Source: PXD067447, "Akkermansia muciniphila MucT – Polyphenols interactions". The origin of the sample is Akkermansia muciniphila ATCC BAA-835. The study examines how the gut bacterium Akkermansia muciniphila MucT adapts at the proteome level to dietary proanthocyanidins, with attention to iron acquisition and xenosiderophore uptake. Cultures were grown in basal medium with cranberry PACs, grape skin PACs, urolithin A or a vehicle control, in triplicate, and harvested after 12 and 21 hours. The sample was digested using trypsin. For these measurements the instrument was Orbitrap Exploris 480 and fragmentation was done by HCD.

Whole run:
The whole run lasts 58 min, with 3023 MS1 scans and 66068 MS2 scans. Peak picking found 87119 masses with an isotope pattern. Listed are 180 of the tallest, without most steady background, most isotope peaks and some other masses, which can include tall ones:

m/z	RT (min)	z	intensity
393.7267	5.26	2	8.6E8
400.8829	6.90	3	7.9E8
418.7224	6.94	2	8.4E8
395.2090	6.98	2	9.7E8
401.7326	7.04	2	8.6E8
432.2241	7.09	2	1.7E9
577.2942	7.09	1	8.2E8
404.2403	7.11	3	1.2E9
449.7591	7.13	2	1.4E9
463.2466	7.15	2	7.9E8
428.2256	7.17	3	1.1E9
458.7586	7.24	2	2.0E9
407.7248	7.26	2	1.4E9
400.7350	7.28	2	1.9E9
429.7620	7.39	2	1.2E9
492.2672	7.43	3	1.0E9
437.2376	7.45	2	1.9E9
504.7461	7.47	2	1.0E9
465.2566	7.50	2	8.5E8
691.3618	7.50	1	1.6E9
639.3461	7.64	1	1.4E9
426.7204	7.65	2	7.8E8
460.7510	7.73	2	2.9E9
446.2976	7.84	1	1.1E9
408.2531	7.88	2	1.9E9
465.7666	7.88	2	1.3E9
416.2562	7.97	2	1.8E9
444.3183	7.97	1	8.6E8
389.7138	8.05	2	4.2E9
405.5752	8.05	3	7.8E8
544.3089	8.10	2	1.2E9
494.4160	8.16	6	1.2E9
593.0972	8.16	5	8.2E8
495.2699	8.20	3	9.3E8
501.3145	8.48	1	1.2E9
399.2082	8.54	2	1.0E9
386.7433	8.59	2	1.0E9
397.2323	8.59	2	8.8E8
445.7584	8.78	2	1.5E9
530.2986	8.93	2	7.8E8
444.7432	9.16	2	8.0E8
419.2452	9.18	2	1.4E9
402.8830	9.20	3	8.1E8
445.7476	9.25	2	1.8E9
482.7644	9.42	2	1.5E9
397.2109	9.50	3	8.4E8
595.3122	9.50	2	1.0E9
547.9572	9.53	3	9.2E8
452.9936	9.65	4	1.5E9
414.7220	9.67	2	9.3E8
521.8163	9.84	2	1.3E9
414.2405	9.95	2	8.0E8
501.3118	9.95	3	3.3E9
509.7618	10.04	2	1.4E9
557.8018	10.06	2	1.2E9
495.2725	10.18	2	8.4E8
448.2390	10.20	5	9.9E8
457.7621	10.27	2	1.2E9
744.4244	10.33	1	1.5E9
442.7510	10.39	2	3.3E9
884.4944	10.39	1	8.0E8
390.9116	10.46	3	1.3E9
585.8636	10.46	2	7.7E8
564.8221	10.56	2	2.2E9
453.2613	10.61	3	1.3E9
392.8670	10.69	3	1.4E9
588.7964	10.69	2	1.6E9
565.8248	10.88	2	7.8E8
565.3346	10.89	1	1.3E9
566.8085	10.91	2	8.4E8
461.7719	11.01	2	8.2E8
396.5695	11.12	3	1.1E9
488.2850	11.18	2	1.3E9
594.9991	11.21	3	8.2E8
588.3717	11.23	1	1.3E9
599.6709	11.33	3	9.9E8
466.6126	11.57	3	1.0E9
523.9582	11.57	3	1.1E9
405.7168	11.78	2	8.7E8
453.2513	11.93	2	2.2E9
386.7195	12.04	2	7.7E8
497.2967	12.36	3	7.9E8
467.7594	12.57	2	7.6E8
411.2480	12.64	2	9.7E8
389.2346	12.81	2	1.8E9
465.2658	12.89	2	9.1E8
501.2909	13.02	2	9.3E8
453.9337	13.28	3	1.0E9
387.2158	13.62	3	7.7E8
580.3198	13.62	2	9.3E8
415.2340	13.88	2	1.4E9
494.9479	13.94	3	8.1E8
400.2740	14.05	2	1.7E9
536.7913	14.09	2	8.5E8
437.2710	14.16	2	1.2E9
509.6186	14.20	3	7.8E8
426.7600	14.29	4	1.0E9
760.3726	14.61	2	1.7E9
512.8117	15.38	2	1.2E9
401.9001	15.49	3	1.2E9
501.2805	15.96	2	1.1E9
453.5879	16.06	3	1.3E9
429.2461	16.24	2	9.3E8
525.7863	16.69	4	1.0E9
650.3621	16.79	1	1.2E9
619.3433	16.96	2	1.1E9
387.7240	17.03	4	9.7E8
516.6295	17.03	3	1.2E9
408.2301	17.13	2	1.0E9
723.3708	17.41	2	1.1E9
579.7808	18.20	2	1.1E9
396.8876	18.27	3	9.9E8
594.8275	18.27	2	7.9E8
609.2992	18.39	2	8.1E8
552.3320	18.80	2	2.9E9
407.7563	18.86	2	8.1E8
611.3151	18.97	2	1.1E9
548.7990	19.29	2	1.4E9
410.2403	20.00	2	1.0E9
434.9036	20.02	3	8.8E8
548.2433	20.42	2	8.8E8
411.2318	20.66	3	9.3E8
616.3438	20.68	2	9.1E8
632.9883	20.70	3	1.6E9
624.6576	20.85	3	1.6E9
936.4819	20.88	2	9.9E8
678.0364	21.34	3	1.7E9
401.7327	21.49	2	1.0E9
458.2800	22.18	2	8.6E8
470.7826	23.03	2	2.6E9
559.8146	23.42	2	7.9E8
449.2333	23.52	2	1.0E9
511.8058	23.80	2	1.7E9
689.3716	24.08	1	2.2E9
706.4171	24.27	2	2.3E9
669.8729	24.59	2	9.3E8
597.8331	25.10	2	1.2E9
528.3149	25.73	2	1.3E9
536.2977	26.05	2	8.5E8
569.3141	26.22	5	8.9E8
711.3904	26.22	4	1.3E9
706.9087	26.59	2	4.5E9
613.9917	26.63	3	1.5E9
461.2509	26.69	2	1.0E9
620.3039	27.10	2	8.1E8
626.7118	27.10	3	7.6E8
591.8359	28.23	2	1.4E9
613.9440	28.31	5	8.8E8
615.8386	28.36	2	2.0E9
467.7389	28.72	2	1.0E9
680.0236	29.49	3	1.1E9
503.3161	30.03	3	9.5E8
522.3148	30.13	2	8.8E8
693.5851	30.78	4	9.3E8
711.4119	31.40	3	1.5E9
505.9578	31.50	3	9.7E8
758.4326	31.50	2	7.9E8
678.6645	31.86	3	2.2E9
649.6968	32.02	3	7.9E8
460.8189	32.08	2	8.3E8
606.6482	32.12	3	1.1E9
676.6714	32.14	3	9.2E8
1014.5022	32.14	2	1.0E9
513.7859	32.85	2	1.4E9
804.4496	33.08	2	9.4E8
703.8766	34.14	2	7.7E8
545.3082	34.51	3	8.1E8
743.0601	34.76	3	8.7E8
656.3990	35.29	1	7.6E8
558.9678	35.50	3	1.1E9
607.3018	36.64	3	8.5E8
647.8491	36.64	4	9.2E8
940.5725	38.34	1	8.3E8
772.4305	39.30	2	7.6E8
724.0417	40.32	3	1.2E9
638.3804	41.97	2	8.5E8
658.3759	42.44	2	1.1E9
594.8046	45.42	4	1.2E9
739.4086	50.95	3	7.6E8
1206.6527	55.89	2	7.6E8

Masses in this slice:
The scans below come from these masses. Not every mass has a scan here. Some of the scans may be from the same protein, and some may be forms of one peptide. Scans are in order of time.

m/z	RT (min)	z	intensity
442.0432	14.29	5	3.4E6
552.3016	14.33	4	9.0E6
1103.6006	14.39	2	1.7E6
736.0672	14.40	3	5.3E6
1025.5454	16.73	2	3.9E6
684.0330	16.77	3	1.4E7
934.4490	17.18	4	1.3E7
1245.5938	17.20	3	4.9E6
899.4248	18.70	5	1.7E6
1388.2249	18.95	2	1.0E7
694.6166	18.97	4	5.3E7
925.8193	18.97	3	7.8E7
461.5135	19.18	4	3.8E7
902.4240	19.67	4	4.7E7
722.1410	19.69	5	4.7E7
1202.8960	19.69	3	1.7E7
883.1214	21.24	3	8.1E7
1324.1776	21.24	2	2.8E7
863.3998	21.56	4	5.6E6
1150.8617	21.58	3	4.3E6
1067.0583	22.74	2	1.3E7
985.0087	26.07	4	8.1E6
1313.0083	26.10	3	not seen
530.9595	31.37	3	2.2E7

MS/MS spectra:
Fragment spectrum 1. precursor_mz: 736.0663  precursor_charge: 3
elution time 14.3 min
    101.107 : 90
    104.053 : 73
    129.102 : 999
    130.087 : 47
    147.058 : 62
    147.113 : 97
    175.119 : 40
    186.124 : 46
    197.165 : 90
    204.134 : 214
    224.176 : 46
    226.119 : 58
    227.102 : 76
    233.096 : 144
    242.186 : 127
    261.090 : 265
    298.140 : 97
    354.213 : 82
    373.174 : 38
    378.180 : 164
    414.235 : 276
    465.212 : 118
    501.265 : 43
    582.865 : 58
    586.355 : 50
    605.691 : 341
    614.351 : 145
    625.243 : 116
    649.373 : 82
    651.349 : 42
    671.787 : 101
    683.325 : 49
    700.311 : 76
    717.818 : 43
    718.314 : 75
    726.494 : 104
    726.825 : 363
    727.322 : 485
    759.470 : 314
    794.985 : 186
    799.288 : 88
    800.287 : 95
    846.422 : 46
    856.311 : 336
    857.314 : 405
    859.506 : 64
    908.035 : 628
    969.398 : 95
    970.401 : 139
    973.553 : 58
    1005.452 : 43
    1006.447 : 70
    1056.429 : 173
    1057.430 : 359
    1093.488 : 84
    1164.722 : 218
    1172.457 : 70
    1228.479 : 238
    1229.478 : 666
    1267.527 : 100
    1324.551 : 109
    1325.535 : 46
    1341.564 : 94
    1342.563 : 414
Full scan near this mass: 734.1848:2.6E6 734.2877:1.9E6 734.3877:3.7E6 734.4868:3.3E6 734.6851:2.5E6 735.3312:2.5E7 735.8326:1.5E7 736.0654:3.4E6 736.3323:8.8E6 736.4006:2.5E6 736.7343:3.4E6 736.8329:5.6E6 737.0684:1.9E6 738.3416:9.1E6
Peptide: EMMPEAPQKPQAAAPVKVKR (0.90)
Source protein: Uncharacterized protein (Amuc_1129, B2UR70)
Matched peaks:
175.119 y1
726.494 y6
1164.722 y11
582.865 y11^2+
759.470 y14^2+
794.985 y15^2+
859.506 y16^2+
908.035 y17^2+
605.691 y17^3+
973.553 y18^2+
649.373 y18^3+
261.090 b2
233.096 a2
298.140 PEA internal
354.213 PQK internal
651.349 PEAPQK internal
101.107 immonium K
104.053 immonium M

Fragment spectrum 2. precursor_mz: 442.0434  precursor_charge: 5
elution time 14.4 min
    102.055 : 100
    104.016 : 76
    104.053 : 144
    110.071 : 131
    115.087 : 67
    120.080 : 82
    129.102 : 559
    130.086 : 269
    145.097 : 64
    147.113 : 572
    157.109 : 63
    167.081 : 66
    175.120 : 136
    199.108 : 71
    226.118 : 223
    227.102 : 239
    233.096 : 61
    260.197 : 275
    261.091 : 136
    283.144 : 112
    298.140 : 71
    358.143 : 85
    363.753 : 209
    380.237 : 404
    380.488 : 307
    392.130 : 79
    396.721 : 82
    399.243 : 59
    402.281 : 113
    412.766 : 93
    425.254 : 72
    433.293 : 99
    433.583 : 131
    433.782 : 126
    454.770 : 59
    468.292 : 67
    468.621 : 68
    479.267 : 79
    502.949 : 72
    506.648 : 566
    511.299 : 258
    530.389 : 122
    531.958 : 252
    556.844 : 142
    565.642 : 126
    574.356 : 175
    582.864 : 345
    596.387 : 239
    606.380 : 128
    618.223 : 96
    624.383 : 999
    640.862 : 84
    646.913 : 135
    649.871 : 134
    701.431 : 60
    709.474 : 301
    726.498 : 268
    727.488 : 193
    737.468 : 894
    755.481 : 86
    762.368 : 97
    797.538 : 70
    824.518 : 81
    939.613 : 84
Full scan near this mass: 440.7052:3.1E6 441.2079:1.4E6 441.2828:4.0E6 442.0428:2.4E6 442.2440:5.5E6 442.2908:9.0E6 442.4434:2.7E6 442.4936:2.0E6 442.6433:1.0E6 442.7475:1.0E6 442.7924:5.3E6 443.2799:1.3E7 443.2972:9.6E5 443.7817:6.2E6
The same neutral mass as scan 1, at another charge and at about the same time. The peaks in common include scan 1's b2, y1, y6 and y11^2+.
Peptide: EMMPEAPQKPQAAAPVKVKR (0.99)
Source protein: Uncharacterized protein (Amuc_1129, B2UR70)
Matched peaks:
175.120 y1
402.281 y3
726.498 y6
363.753 y6^2+
797.538 y7
939.613 y9
582.864 y11^2+
646.913 y12^2+
506.648 y14^3+
261.091 b2
392.130 b3
618.223 b5
157.109 y1-H2O
709.474 y6-NH3
574.356 y11-NH3^2+
102.055 a1
233.096 a2
298.140 PEA internal
358.143 MPE internal
425.254 APQK internal
104.053 immonium M

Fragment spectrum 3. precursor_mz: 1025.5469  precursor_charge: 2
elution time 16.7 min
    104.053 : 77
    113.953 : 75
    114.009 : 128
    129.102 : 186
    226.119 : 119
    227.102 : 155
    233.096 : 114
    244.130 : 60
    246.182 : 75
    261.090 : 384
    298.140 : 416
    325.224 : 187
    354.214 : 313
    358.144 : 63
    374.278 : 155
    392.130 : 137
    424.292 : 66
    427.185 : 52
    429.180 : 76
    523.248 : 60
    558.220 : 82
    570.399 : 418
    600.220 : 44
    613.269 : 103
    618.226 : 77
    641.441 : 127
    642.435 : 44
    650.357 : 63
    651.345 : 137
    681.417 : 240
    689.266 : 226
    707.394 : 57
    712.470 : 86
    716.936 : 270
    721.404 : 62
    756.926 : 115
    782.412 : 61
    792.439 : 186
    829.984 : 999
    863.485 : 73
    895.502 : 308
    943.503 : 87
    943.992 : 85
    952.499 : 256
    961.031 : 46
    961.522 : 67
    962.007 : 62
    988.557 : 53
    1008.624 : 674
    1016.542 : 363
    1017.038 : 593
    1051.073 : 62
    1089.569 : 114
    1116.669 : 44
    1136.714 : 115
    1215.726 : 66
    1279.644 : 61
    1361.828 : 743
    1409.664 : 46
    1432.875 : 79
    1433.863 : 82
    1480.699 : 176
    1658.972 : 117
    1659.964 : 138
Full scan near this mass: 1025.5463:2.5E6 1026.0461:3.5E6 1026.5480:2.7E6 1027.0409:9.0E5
Relative to scan 1, this peptide measures about 156.10 Da lighter. Recurring here: scan 1's b2. Shifted by that mass, divided by the ion's charge: scan 1's y6 to 570.399 (y5 here), y11 to 1008.624 (y10 here), y14^2+ to 681.417 (y13^2+ here), y15^2+ to 716.936 (y14^2+ here), y17^2+ to 829.984 (y16^2+ here).
Peptide: EMMPEAPQKPQAAAPVKVK (0.99)
Source protein: Uncharacterized protein (Amuc_1129, B2UR70)
Matched peaks:
246.182 y2
374.278 y3
570.399 y5
641.441 y6
712.470 y7
1008.624 y10
1136.714 y11
1361.828 y13
681.417 y13^2+
1432.875 y14
716.936 y14^2+
1658.972 y16
829.984 y16^2+
895.502 y17^2+
961.031 y18^2+
261.090 b2
392.130 b3
618.226 b5
689.266 b6
1409.664 b13
1480.699 b14
952.499 b18^2+
129.102 y1-H2O
600.220 b5-H2O
943.992 b18-NH3^2+
233.096 a2
1016.542 precursor-H2O^2+
1017.038 precursor-NH3^2+
226.119 PQ internal
227.102 PE internal
298.140 PEA internal
325.224 PVK internal
354.214 PQK internal
358.144 MPE internal
424.292 PVKV internal
429.180 MPEA internal
523.248 PEAPQ internal
651.345 PEAPQK internal
104.053 immonium M
1659.964 y16 M+1

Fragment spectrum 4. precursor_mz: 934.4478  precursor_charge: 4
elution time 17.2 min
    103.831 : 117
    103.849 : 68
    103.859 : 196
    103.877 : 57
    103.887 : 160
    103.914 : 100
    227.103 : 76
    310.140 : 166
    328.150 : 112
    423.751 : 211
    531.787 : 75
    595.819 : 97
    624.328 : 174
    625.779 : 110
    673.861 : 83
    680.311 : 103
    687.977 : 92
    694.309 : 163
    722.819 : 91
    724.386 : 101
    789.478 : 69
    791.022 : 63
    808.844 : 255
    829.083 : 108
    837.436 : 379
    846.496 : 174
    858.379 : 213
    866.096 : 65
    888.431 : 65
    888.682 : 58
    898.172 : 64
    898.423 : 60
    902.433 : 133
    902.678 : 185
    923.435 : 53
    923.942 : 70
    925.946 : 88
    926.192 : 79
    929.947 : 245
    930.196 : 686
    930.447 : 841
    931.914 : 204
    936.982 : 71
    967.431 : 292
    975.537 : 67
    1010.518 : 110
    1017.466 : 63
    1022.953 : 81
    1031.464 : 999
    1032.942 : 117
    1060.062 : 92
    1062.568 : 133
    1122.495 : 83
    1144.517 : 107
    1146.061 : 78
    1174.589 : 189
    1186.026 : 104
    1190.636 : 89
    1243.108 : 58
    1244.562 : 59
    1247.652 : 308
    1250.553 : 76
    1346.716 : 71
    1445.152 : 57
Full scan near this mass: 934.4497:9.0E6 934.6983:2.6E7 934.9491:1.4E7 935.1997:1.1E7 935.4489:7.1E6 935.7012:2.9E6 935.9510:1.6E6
Peptide: NAEQQERHEQHGGDVFAQPETVGGASEGPFNKRK (0.99)
Source protein: Uncharacterized protein (Amuc_1129, B2UR70)
Matched peaks:
789.478 y6
846.496 y7
423.751 y7^2+
975.537 y8
1062.568 y9
531.787 y9^2+
1190.636 y11
595.819 y11^2+
1247.652 y12
624.328 y12^2+
1346.716 y13
673.861 y13^2+
724.386 y14^2+
837.436 y16^2+
936.982 y18^2+
1010.518 y19^2+
1060.062 y20^2+
1174.589 y23^2+
1243.108 y24^2+
829.083 y24^3+
1122.495 b9
1250.553 b10
625.779 b10^2+
694.309 b11^2+
722.819 b12^2+
808.844 b14^2+
858.379 b15^2+
931.914 b16^2+
967.431 b17^2+
1031.464 b18^2+
687.977 b18^3+
1144.517 b20^2+
1244.562 b22^2+
1445.152 b27^2+
1022.953 b18-NH3^2+
1186.026 b21-H2O^2+
929.947 precursor-H2O^4+
930.196 precursor-NH3^4+
227.103 PE internal
310.140 PET-H2O internal
328.150 PET internal
930.447 precursor-NH3^4+ M+1

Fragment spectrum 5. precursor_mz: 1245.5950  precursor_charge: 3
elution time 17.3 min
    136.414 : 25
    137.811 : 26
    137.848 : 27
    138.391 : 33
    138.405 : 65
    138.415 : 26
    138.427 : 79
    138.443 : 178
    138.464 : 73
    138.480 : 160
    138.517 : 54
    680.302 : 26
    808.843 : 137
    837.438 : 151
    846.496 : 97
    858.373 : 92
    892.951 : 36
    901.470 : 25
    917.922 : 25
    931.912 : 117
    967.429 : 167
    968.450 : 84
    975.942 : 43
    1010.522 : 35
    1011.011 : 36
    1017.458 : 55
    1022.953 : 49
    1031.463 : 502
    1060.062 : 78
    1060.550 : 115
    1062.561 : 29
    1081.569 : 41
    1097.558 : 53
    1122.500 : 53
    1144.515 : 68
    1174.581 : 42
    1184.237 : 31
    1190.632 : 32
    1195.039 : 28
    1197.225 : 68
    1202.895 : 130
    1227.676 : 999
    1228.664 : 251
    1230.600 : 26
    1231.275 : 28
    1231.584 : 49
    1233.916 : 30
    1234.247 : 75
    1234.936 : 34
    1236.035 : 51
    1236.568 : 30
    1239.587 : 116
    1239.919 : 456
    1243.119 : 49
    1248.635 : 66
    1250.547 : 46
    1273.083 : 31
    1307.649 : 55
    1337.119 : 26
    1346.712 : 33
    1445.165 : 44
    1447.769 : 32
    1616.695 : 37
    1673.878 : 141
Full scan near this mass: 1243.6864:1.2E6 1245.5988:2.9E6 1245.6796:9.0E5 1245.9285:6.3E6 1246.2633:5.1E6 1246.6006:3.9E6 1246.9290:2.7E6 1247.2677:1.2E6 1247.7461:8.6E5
The same neutral mass as scan 4, at another charge and at about the same time. Recurring here: scan 4's y9, y11, y13, y16^2+, y19^2+, y20^2+, y23^2+ and y24^2+.
Peptide: NAEQQERHEQHGGDVFAQPETVGGASEGPFNKRK (0.90)
Source protein: Uncharacterized protein (Amuc_1129, B2UR70)
Matched peaks:
846.496 y7
1062.561 y9
1190.632 y11
1346.712 y13
1447.769 y14
1673.878 y16
837.438 y16^2+
901.470 y17^2+
1010.522 y19^2+
1060.062 y20^2+
1174.581 y23^2+
1243.119 y24^2+
1122.500 b9
1250.547 b10
1616.695 b14
808.843 b14^2+
858.373 b15^2+
931.912 b16^2+
967.429 b17^2+
1031.463 b18^2+
1144.515 b20^2+
1195.039 b21^2+
1273.083 b23^2+
1337.119 b25^2+
1445.165 b27^2+
1230.600 y12-NH3
892.951 y17-NH3^2+
1022.953 b18-NH3^2+
1236.035 b22-NH3^2+
1239.587 precursor-H2O^3+
1239.919 precursor-NH3^3+

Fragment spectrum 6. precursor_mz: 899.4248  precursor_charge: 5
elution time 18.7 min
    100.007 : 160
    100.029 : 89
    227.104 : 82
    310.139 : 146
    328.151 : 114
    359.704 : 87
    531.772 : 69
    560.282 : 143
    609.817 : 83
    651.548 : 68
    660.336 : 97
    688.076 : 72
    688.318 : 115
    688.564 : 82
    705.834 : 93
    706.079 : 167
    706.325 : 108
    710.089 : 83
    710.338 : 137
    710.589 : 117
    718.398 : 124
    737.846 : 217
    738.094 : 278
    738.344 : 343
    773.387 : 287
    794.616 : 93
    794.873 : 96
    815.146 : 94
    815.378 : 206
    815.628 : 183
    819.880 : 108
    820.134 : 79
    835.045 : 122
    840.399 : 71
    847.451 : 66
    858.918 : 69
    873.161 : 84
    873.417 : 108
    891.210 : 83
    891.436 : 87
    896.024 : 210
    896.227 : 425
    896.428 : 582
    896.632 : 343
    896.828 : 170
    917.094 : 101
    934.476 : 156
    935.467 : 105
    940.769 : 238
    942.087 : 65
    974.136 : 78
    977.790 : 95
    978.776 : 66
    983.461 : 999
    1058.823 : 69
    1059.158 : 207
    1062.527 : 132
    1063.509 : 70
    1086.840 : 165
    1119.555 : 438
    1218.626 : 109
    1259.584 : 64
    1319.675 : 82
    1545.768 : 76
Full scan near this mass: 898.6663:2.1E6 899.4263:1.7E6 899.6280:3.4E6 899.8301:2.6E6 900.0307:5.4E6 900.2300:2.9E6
Peptide: ESFRPNRNAEQQERHEQHGGDVFAQPETVGGASEGPFNKR (0.90)
Source protein: Uncharacterized protein (Amuc_1129, B2UR70)
Matched peaks:
718.398 y6
359.704 y6^2+
847.451 y7
934.476 y8
1062.527 y10
531.772 y10^2+
1119.555 y11
560.282 y11^2+
1218.626 y12
609.817 y12^2+
1319.675 y13
660.336 y13^2+
1545.768 y15
773.387 y15^2+
835.045 b21^3+
917.094 b23^3+
940.769 b24^3+
983.461 b25^3+
1058.823 b27^3+
896.024 precursor-NH3^5+
310.139 PET-H2O internal
328.151 PET internal
896.227 precursor-NH3^5+ M+1
896.428 precursor-NH3^5+ M+2
896.632 precursor-NH3^5+ M+3
1059.158 b27^3+ M+1

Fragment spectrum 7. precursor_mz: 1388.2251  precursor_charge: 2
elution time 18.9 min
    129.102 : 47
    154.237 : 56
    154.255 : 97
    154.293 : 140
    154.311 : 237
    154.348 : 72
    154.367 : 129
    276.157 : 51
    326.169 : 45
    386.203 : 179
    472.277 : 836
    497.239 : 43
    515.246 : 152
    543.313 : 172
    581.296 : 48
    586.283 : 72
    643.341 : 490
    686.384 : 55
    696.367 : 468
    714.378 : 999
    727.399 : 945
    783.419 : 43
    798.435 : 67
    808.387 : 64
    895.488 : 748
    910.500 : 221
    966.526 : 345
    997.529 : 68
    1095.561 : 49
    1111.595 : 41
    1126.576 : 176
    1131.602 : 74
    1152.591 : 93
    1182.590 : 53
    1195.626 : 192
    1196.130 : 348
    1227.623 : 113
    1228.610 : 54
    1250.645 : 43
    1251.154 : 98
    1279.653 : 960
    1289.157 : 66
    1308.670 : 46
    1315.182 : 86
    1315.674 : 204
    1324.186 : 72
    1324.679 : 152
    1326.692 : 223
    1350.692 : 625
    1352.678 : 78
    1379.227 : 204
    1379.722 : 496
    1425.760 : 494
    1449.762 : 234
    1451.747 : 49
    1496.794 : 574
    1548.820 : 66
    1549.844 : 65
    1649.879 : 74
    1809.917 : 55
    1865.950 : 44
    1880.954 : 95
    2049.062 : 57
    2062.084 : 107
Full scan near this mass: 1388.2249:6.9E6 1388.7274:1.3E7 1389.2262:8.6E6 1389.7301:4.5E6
Peptide: KAADEKAPVSETVVAPSEAPAPSAPVEK (0.99)
Source protein: Uncharacterized protein (Amuc_1129, B2UR70)
Matched peaks:
276.157 y2
472.277 y4
543.313 y5
727.399 y7
798.435 y8
895.488 y9
966.526 y10
1095.561 y11
1182.590 y12
1279.653 y13
1350.692 y14
1449.762 y15
1548.820 y16
1649.879 y17
1865.950 y19
2062.084 y21
1195.626 y24^2+
1324.186 y27^2+
386.203 b4
515.246 b5
643.341 b6
714.378 b7
910.500 b9
997.529 b10
1126.576 b11
1227.623 b12
1326.692 b13
1425.760 b14
1496.794 b15
1809.917 b18
1880.954 b19
2049.062 b21
1152.591 b24^2+
1250.645 b26^2+
1315.182 b27^2+
129.102 y1-H2O
1315.674 y27-NH3^2+
497.239 b5-H2O
696.367 b7-H2O
1308.670 b13-H2O
686.384 a7
1379.227 precursor-H2O^2+
1379.722 precursor-NH3^2+
326.169 PVE internal
581.296 PSAPVE internal
1196.130 y24^2+ M+1
1251.154 b26^2+ M+1
1324.679 y27^2+ M+1

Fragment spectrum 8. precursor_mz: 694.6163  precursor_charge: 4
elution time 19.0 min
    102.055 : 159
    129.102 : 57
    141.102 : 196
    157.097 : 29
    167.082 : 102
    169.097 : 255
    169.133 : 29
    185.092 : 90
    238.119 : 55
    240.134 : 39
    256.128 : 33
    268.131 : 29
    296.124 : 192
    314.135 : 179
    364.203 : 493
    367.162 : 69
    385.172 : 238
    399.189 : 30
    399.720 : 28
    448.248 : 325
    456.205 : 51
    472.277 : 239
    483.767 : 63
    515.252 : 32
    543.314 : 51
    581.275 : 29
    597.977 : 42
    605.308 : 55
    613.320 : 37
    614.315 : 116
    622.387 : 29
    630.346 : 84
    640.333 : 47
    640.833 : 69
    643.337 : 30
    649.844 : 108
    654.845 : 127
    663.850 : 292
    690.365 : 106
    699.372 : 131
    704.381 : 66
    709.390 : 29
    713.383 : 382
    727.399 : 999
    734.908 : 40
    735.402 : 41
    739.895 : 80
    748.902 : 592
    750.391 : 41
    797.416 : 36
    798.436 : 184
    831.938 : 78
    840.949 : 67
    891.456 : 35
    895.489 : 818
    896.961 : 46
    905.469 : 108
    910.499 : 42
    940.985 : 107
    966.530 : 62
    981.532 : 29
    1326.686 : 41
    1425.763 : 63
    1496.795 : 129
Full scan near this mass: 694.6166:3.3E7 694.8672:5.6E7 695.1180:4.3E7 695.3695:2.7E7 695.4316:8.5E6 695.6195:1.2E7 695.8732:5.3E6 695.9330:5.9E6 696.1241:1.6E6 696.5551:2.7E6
The same neutral mass as scan 7, at another charge and at about the same time. Recurring here: scan 7's b14, b15, y4, y5, y7, y8, y9 and y10.
Peptide: KAADEKAPVSETVVAPSEAPAPSAPVEK (0.99)
Source protein: Uncharacterized protein (Amuc_1129, B2UR70)
Matched peaks:
472.277 y4
543.314 y5
630.346 y6
727.399 y7
364.203 y7^2+
798.436 y8
399.720 y8^2+
895.489 y9
448.248 y9^2+
966.530 y10
483.767 y10^2+
640.333 y13^2+
515.252 b5
643.337 b6
910.499 b9
614.315 b12^2+
1326.686 b13
663.850 b13^2+
1425.763 b14
713.383 b14^2+
1496.795 b15
748.902 b15^2+
840.949 b17^2+
905.469 b18^2+
940.985 b19^2+
129.102 y1-H2O
613.320 y6-NH3
709.390 y7-H2O
185.092 b4-NH3^2+
605.308 b12-H2O^2+
654.845 b13-H2O^2+
704.381 b14-H2O^2+
739.895 b15-H2O^2+
831.938 b17-H2O^2+
896.961 b18-NH3^2+
690.365 precursor-NH3^4+
141.102 AP-CO internal
169.097 AP internal
238.119 APS-H2O internal
240.134 APA internal
256.128 APS internal
296.124 PSE-H2O internal
314.135 PSE internal
385.172 APSE internal
102.055 immonium E
640.833 y13^2+ M+1

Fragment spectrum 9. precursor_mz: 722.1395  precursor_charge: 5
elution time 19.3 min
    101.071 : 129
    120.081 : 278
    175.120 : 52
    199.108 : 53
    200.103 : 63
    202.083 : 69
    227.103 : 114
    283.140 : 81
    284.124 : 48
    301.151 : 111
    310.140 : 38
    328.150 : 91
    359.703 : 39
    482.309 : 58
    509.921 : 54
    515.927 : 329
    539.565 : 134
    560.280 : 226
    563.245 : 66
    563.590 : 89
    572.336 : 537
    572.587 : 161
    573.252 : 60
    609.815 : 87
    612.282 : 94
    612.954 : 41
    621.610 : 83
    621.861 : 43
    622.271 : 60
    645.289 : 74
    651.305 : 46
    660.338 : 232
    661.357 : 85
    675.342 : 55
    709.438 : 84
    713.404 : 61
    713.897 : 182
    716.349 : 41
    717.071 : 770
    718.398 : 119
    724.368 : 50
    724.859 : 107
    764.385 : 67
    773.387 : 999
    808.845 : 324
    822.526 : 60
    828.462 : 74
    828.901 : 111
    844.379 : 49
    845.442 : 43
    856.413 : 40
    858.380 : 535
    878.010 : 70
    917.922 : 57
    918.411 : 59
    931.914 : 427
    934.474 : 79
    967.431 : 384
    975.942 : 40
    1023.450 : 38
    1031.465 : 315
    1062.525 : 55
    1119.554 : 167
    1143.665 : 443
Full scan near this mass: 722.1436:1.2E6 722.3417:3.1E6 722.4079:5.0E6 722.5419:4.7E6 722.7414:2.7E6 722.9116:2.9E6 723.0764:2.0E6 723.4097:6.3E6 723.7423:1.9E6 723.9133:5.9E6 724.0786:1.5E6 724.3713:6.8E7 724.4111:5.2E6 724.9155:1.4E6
Against scan 4, the neutral mass is about 128.10 Da lighter. Recurring here: that scan's b14^2+, b15^2+, b16^2+, b17^2+ and b18^2+. Shifted by that mass, divided by the ion's charge: scan 4's b18^3+ to 645.289 (b17^3+ here), y7 to 718.398 (y6 here), y7^2+ to 359.703 (y6^2+ here), y9 to 934.474 (y8 here), y11 to 1062.525 (y10 here).
Peptide: NAEQQERHEQHGGDVFAQPETVGGASEGPFNKR (0.90)
Source protein: Uncharacterized protein (Amuc_1129, B2UR70)
Matched peaks:
175.120 y1
718.398 y6
359.703 y6^2+
934.474 y8
1062.525 y10
1119.554 y11
560.280 y11^2+
609.815 y12^2+
660.338 y13^2+
724.859 y14^2+
773.387 y15^2+
515.927 y15^3+
808.845 b14^2+
539.565 b14^3+
858.380 b15^2+
572.587 b15^3+
931.914 b16^2+
621.610 b16^3+
967.431 b17^2+
645.289 b17^3+
1031.465 b18^2+
716.349 y14-NH3^2+
764.385 y15-H2O^2+
828.901 y16-NH3^2+
199.108 PE-CO internal
200.103 AQ internal
227.103 PE internal
284.124 EGP internal
310.140 PET-H2O internal
328.150 PET internal
101.071 immonium Q
120.081 immonium F

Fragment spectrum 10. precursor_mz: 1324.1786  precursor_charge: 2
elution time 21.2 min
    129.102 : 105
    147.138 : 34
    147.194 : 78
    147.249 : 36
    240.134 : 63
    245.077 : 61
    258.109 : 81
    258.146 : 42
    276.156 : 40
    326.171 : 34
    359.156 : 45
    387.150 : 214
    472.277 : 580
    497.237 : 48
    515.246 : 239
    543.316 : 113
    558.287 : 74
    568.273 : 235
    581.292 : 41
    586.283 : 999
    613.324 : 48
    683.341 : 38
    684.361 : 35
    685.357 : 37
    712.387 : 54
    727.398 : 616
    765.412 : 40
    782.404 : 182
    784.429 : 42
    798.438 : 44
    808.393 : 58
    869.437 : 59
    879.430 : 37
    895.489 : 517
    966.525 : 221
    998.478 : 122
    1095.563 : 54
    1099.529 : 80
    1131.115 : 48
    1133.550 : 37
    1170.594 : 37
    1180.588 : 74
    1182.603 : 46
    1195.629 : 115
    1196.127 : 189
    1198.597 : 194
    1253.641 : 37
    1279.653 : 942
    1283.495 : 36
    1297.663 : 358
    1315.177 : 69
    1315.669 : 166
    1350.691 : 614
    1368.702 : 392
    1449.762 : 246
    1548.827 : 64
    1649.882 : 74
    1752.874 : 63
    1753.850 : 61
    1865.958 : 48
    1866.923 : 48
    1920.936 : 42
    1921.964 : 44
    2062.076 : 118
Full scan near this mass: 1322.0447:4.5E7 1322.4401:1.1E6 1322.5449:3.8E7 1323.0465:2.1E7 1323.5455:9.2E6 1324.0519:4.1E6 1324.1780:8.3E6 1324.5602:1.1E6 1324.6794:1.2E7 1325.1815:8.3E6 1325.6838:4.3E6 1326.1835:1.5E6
Compared with scan 7, this peptide measures about 128.09 Da lighter. Shared peaks include that scan's y13, y14, y15, y16, y17, y19, y21 and y24^2+. Moved by the same mass: scan 7's b4 to 258.109 (b3 here), b5 to 387.150 (b4 here), b6 to 515.246 (b5 here), b7 to 586.283 (b6 here), b9 to 782.404 (b8 here).
Peptide: AADEKAPVSETVVAPSEAPAPSAPVEK (0.99)
Source protein: Uncharacterized protein (Amuc_1129, B2UR70)
Matched peaks:
276.156 y2
472.277 y4
543.316 y5
727.398 y7
798.438 y8
895.489 y9
966.525 y10
1095.563 y11
1182.603 y12
1279.653 y13
1350.691 y14
1449.762 y15
1548.827 y16
1649.882 y17
1865.958 y19
2062.076 y21
1131.115 y23^2+
1195.629 y24^2+
258.109 b3
387.150 b4
515.246 b5
586.283 b6
683.341 b7
782.404 b8
869.437 b9
998.478 b10
1099.529 b11
1198.597 b12
1297.663 b13
1368.702 b14
1752.874 b18
129.102 y1-H2O
258.146 y2-H2O
613.324 y6-NH3
497.237 b5-H2O
568.273 b6-H2O
1180.588 b12-H2O
359.156 a4
558.287 a6
1170.594 a12
1315.177 precursor-H2O^2+
1315.669 precursor-NH3^2+
240.134 APA internal
245.077 DE internal
326.171 PVE internal
581.292 PSAPVE internal
1196.127 y24^2+ M+1

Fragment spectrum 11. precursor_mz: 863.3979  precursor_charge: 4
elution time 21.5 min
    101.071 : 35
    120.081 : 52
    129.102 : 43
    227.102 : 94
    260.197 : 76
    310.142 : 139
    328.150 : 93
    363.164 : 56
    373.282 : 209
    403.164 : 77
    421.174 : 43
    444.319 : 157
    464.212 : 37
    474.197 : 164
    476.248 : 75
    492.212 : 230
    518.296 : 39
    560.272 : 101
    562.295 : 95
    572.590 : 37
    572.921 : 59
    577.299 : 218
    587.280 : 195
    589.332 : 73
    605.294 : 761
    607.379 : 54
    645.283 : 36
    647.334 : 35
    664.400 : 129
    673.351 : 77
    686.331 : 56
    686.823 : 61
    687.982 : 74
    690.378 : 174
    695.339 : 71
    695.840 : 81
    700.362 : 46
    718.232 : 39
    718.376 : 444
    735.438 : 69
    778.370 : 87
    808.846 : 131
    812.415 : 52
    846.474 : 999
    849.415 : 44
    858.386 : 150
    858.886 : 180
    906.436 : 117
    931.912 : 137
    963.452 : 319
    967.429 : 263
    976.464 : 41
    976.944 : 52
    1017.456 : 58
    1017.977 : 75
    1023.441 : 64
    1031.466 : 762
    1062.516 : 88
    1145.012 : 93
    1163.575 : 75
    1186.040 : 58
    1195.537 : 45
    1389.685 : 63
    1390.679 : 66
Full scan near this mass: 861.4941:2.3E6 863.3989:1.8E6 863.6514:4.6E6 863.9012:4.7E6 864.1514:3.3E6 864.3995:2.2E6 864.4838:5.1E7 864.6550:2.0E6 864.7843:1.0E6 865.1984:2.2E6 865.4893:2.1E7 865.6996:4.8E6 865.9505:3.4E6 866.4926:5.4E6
Relative to scan 9, this peptide measures about 156.10 Da lighter. Recurring here: that scan's b14^2+, b15^2+, b15^3+, b16^2+, b17^2+, b17^3+ and b18^2+. Moved by the same mass, divided by the ion's charge: that scan's y6 to 562.295 (y5 here), y8 to 778.370 (y7 here), y10 to 906.436 (y9 here), y11 to 963.452 (y10 here), y15^2+ to 695.339 (y14^2+ here).
Peptide: NAEQQERHEQHGGDVFAQPETVGGASEGPFNK (0.90)
Source protein: Uncharacterized protein (Amuc_1129, B2UR70)
Matched peaks:
562.295 y5
778.370 y7
849.415 y8
906.436 y9
963.452 y10
1062.516 y11
1163.575 y12
1389.685 y14
695.339 y14^2+
808.846 b14^2+
858.386 b15^2+
572.590 b15^3+
931.912 b16^2+
967.429 b17^2+
645.283 b17^3+
1031.466 b18^2+
687.982 b18^3+
129.102 y1-H2O
686.331 y14-H2O^2+
686.823 y14-NH3^2+
1186.040 b21-H2O^2+
858.886 precursor-H2O^4+
310.142 PET-H2O internal
328.150 PET internal
101.071 immonium Q
120.081 immonium F
572.921 b15^3+ M+1
695.840 y14^2+ M+1
1390.679 y14 M+1

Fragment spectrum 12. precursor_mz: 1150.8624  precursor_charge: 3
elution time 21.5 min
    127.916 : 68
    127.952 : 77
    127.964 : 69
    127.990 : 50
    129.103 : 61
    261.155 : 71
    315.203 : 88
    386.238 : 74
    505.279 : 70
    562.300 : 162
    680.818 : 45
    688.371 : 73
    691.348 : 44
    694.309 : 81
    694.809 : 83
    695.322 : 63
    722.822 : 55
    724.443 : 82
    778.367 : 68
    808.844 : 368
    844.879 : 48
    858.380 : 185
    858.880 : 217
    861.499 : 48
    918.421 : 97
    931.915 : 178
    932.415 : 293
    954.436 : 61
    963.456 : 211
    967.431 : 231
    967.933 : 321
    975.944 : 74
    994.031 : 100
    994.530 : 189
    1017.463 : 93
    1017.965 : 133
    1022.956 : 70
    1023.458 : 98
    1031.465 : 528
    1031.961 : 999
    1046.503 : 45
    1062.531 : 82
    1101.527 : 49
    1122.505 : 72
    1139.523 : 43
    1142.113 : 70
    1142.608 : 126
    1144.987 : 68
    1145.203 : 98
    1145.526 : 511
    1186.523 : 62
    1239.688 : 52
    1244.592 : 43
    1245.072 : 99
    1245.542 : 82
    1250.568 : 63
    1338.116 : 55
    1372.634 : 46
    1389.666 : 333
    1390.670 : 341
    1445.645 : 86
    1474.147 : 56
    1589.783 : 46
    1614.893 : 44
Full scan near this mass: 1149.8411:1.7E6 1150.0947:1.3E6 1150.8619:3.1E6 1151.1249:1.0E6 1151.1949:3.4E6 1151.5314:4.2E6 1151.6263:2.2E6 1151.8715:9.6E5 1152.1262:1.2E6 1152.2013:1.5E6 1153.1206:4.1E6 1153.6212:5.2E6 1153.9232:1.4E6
The same neutral mass as scan 11, in a different charge state and at about the same time. The peaks in common include that scan's b16^2+, b17^2+, b18^2+, y5, y7, y10, y11 and y14.
Peptide: NAEQQERHEQHGGDVFAQPETVGGASEGPFNK (0.99)
Source protein: Uncharacterized protein (Amuc_1129, B2UR70)
Matched peaks:
261.155 y2
505.279 y4
562.300 y5
691.348 y6
778.367 y7
963.456 y10
1062.531 y11
1389.666 y14
1122.505 b9
1250.568 b10
694.309 b11^2+
722.822 b12^2+
808.844 b14^2+
858.380 b15^2+
931.915 b16^2+
967.431 b17^2+
1031.465 b18^2+
129.103 y1-H2O
1372.634 y14-NH3
1022.956 b18-NH3^2+
1186.523 b21-NH3^2+
1145.203 precursor-NH3^3+
694.809 b11^2+ M+1
858.880 b15^2+ M+1
932.415 b16^2+ M+1
967.933 b17^2+ M+1
1023.458 b18-NH3^2+ M+1
1031.961 b18^2+ M+1
1390.670 y14 M+1

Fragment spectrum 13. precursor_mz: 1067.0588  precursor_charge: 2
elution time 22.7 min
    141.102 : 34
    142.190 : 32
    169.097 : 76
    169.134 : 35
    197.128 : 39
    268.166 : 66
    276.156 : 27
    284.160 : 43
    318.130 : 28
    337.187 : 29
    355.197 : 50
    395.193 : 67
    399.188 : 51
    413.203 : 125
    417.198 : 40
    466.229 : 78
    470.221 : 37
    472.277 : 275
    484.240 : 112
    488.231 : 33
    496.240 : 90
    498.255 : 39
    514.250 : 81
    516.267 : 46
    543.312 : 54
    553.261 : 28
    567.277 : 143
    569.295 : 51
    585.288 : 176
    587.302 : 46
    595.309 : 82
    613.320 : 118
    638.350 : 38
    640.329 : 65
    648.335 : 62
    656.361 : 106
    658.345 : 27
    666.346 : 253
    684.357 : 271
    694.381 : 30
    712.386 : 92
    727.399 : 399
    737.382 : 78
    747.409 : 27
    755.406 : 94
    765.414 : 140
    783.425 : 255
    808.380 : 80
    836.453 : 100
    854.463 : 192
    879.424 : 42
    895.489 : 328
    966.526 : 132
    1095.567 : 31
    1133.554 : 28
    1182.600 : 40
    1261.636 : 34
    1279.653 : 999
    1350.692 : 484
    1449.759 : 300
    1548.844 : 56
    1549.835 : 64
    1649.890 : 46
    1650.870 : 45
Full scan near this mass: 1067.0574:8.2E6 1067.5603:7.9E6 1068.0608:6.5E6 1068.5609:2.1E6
Against scan 10, the neutral mass is about 514.24 Da lighter. Shared peaks include scan 10's y9, y10, y11, y12, y13, y14, y15 and y17. Moved by the same mass: that scan's b7 to 169.097 (b2 here), b8 to 268.166 (b3 here), b9 to 355.197 (b4 here), b10 to 484.240 (b5 here), b11 to 585.288 (b6 here).
Peptide: APVSETVVAPSEAPAPSAPVEK (0.99)
Source protein: Uncharacterized protein (Amuc_1129, B2UR70)
Matched peaks:
276.156 y2
472.277 y4
543.312 y5
727.399 y7
895.489 y9
966.526 y10
1095.567 y11
1182.600 y12
1279.653 y13
640.329 y13^2+
1350.692 y14
1449.759 y15
1649.890 y17
169.097 b2
268.166 b3
355.197 b4
484.240 b5
585.288 b6
684.357 b7
783.425 b8
854.463 b9
613.320 y6-NH3
1261.636 y13-H2O
337.187 b4-H2O
466.229 b5-H2O
567.277 b6-H2O
666.346 b7-H2O
765.414 b8-H2O
836.453 b9-H2O
141.102 a2
656.361 a7
169.134 PV-CO internal
197.128 PV internal
284.160 PVS internal
318.130 SET internal
413.203 PVSE internal
417.198 VSET internal
514.250 PVSET internal
553.261 PSEAPA internal

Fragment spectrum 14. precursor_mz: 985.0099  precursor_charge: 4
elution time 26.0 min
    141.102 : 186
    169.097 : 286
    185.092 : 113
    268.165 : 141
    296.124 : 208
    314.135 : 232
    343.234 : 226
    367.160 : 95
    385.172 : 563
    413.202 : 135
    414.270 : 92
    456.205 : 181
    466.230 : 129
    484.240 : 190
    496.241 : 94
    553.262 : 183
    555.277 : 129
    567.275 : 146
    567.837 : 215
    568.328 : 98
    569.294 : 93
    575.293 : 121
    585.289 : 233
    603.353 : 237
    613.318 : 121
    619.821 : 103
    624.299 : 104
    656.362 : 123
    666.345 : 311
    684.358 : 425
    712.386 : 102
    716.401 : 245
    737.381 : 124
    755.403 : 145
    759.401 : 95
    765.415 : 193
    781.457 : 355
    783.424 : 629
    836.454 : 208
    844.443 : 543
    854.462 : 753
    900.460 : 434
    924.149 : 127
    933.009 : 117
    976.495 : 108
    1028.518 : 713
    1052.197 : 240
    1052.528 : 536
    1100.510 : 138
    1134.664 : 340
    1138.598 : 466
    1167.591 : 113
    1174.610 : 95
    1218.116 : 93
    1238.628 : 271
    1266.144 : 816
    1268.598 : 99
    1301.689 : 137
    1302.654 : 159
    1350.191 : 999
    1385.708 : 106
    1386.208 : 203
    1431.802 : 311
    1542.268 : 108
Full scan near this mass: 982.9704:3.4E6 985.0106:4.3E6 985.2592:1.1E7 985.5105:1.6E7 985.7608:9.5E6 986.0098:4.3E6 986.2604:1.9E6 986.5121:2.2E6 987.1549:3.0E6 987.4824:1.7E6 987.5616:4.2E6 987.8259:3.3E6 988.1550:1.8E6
Compared with scan 13, this peptide measures about 1803.91 Da heavier. Recurring here: scan 13's b2, b3, b5, b6, b7, b8 and b9. Shifted by that mass, divided by the ion's charge: scan 13's y13^2+ to 1542.268 (y30^2+ here).
Peptide: APVSETVVAPSEAPAPSAPVEKEMMPEAPQKPQAAAPVK (0.90)
Source protein: Uncharacterized protein (Amuc_1129, B2UR70)
Matched peaks:
343.234 y3
414.270 y4
781.457 y8
1134.664 y11
567.837 y11^2+
603.353 y12^2+
1431.802 y14
716.401 y14^2+
1138.598 y21^2+
759.401 y21^3+
1266.144 y24^2+
844.443 y24^3+
1301.689 y25^2+
1350.191 y26^2+
900.460 y26^3+
1385.708 y27^2+
924.149 y27^3+
1542.268 y30^2+
1028.518 y30^3+
1052.197 y31^3+
169.097 b2
268.165 b3
484.240 b5
585.289 b6
684.358 b7
783.424 b8
854.462 b9
1167.591 b12
1238.628 b13
466.230 b5-H2O
567.275 b6-H2O
666.345 b7-H2O
765.415 b8-H2O
836.454 b9-H2O
141.102 a2
656.362 a7
185.092 PS internal
296.124 PSE-H2O internal
314.135 PSE internal
385.172 APSE internal
413.202 PVSE internal
553.262 PSEAPA internal
613.318 PVSETV internal
1052.528 y31^3+ M+1
1386.208 y27^2+ M+1

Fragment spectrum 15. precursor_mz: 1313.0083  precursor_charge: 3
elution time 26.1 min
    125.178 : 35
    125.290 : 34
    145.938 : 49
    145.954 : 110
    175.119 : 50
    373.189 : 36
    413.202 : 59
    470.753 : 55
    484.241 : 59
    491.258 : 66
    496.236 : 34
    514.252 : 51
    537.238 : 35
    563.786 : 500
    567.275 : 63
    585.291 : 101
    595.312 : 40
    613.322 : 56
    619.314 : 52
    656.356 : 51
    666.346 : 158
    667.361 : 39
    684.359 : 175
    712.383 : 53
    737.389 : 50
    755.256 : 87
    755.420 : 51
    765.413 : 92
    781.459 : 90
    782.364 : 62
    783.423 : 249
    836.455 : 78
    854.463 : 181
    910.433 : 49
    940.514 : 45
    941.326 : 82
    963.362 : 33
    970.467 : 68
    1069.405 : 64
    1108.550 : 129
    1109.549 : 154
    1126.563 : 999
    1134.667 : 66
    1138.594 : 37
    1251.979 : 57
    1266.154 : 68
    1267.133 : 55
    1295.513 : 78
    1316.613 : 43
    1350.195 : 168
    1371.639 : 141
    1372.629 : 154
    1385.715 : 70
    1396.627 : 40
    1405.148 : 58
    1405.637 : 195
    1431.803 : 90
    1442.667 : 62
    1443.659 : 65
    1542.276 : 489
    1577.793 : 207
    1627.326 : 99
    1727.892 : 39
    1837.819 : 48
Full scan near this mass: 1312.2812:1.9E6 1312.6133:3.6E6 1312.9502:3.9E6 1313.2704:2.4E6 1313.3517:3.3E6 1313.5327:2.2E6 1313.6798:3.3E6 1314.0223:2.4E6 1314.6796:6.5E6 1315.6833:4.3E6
Same neutral mass as scan 14, at another charge and at about the same time. Recurring here: scan 14's y8, y11, y14, y21^2+, y24^2+, y26^2+, y27^2+ and y30^2+.
Peptide: APVSETVVAPSEAPAPSAPVEKEMMPEAPQKPQAAAPVK (0.90)
Source protein: Uncharacterized protein (Amuc_1129, B2UR70)
Matched peaks:
781.459 y8
1134.667 y11
1431.803 y14
1138.594 y21^2+
1266.154 y24^2+
1350.195 y26^2+
1385.715 y27^2+
1542.276 y30^2+
1577.793 y31^2+
484.241 b5
585.291 b6
684.359 b7
783.423 b8
854.463 b9
1627.326 b32^2+
567.275 b6-H2O
666.346 b7-H2O
765.413 b8-H2O
836.455 b9-H2O
413.202 PVSE internal
514.252 PVSET internal
613.322 PVSETV internal

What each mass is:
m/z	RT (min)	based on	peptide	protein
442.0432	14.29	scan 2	EMMPEAPQKPQAAAPVKVKR	Uncharacterized protein (B2UR70)
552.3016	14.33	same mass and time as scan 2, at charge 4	EMMPEAPQKPQAAAPVKVKR	Uncharacterized protein (B2UR70)
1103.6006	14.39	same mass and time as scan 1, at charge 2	EMMPEAPQKPQAAAPVKVKR	Uncharacterized protein (B2UR70)
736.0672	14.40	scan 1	EMMPEAPQKPQAAAPVKVKR	Uncharacterized protein (B2UR70)
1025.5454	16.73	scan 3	EMMPEAPQKPQAAAPVKVK	Uncharacterized protein (B2UR70)
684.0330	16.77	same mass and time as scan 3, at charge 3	EMMPEAPQKPQAAAPVKVK	Uncharacterized protein (B2UR70)
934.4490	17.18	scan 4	NAEQQERHEQHGGDVFAQPETVGGASEGPFNKRK	Uncharacterized protein (B2UR70)
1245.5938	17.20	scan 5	NAEQQERHEQHGGDVFAQPETVGGASEGPFNKRK	Uncharacterized protein (B2UR70)
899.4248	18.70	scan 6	ESFRPNRNAEQQERHEQHGGDVFAQPETVGGASEGPFNKR	Uncharacterized protein (B2UR70)
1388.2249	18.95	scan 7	KAADEKAPVSETVVAPSEAPAPSAPVEK	Uncharacterized protein (B2UR70)
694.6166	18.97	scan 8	KAADEKAPVSETVVAPSEAPAPSAPVEK	Uncharacterized protein (B2UR70)
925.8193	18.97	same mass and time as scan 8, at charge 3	KAADEKAPVSETVVAPSEAPAPSAPVEK	Uncharacterized protein (B2UR70)
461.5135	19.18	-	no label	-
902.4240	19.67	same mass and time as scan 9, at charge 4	NAEQQERHEQHGGDVFAQPETVGGASEGPFNKR	Uncharacterized protein (B2UR70)
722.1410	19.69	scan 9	NAEQQERHEQHGGDVFAQPETVGGASEGPFNKR	Uncharacterized protein (B2UR70)
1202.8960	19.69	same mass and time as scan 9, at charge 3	NAEQQERHEQHGGDVFAQPETVGGASEGPFNKR	Uncharacterized protein (B2UR70)
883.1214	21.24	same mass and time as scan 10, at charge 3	AADEKAPVSETVVAPSEAPAPSAPVEK	Uncharacterized protein (B2UR70)
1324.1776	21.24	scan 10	AADEKAPVSETVVAPSEAPAPSAPVEK	Uncharacterized protein (B2UR70)
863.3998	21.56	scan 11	NAEQQERHEQHGGDVFAQPETVGGASEGPFNK	Uncharacterized protein (B2UR70)
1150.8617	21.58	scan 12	NAEQQERHEQHGGDVFAQPETVGGASEGPFNK	Uncharacterized protein (B2UR70)
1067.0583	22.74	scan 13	APVSETVVAPSEAPAPSAPVEK	Uncharacterized protein (B2UR70)
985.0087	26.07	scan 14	APVSETVVAPSEAPAPSAPVEKEMMPEAPQKPQAAAPVK	Uncharacterized protein (B2UR70)
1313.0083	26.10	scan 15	APVSETVVAPSEAPAPSAPVEKEMMPEAPQKPQAAAPVK	Uncharacterized protein (B2UR70)
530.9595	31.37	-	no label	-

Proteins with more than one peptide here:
- Scans 1, 2, 3, 4, 5, 6, 7, 8, 9, 10, 11, 12, 13, 14 and 15: 10 peptides of Uncharacterized protein (Amuc_1129, B2UR70). These scans cover residues 78-166 of its 273 residues.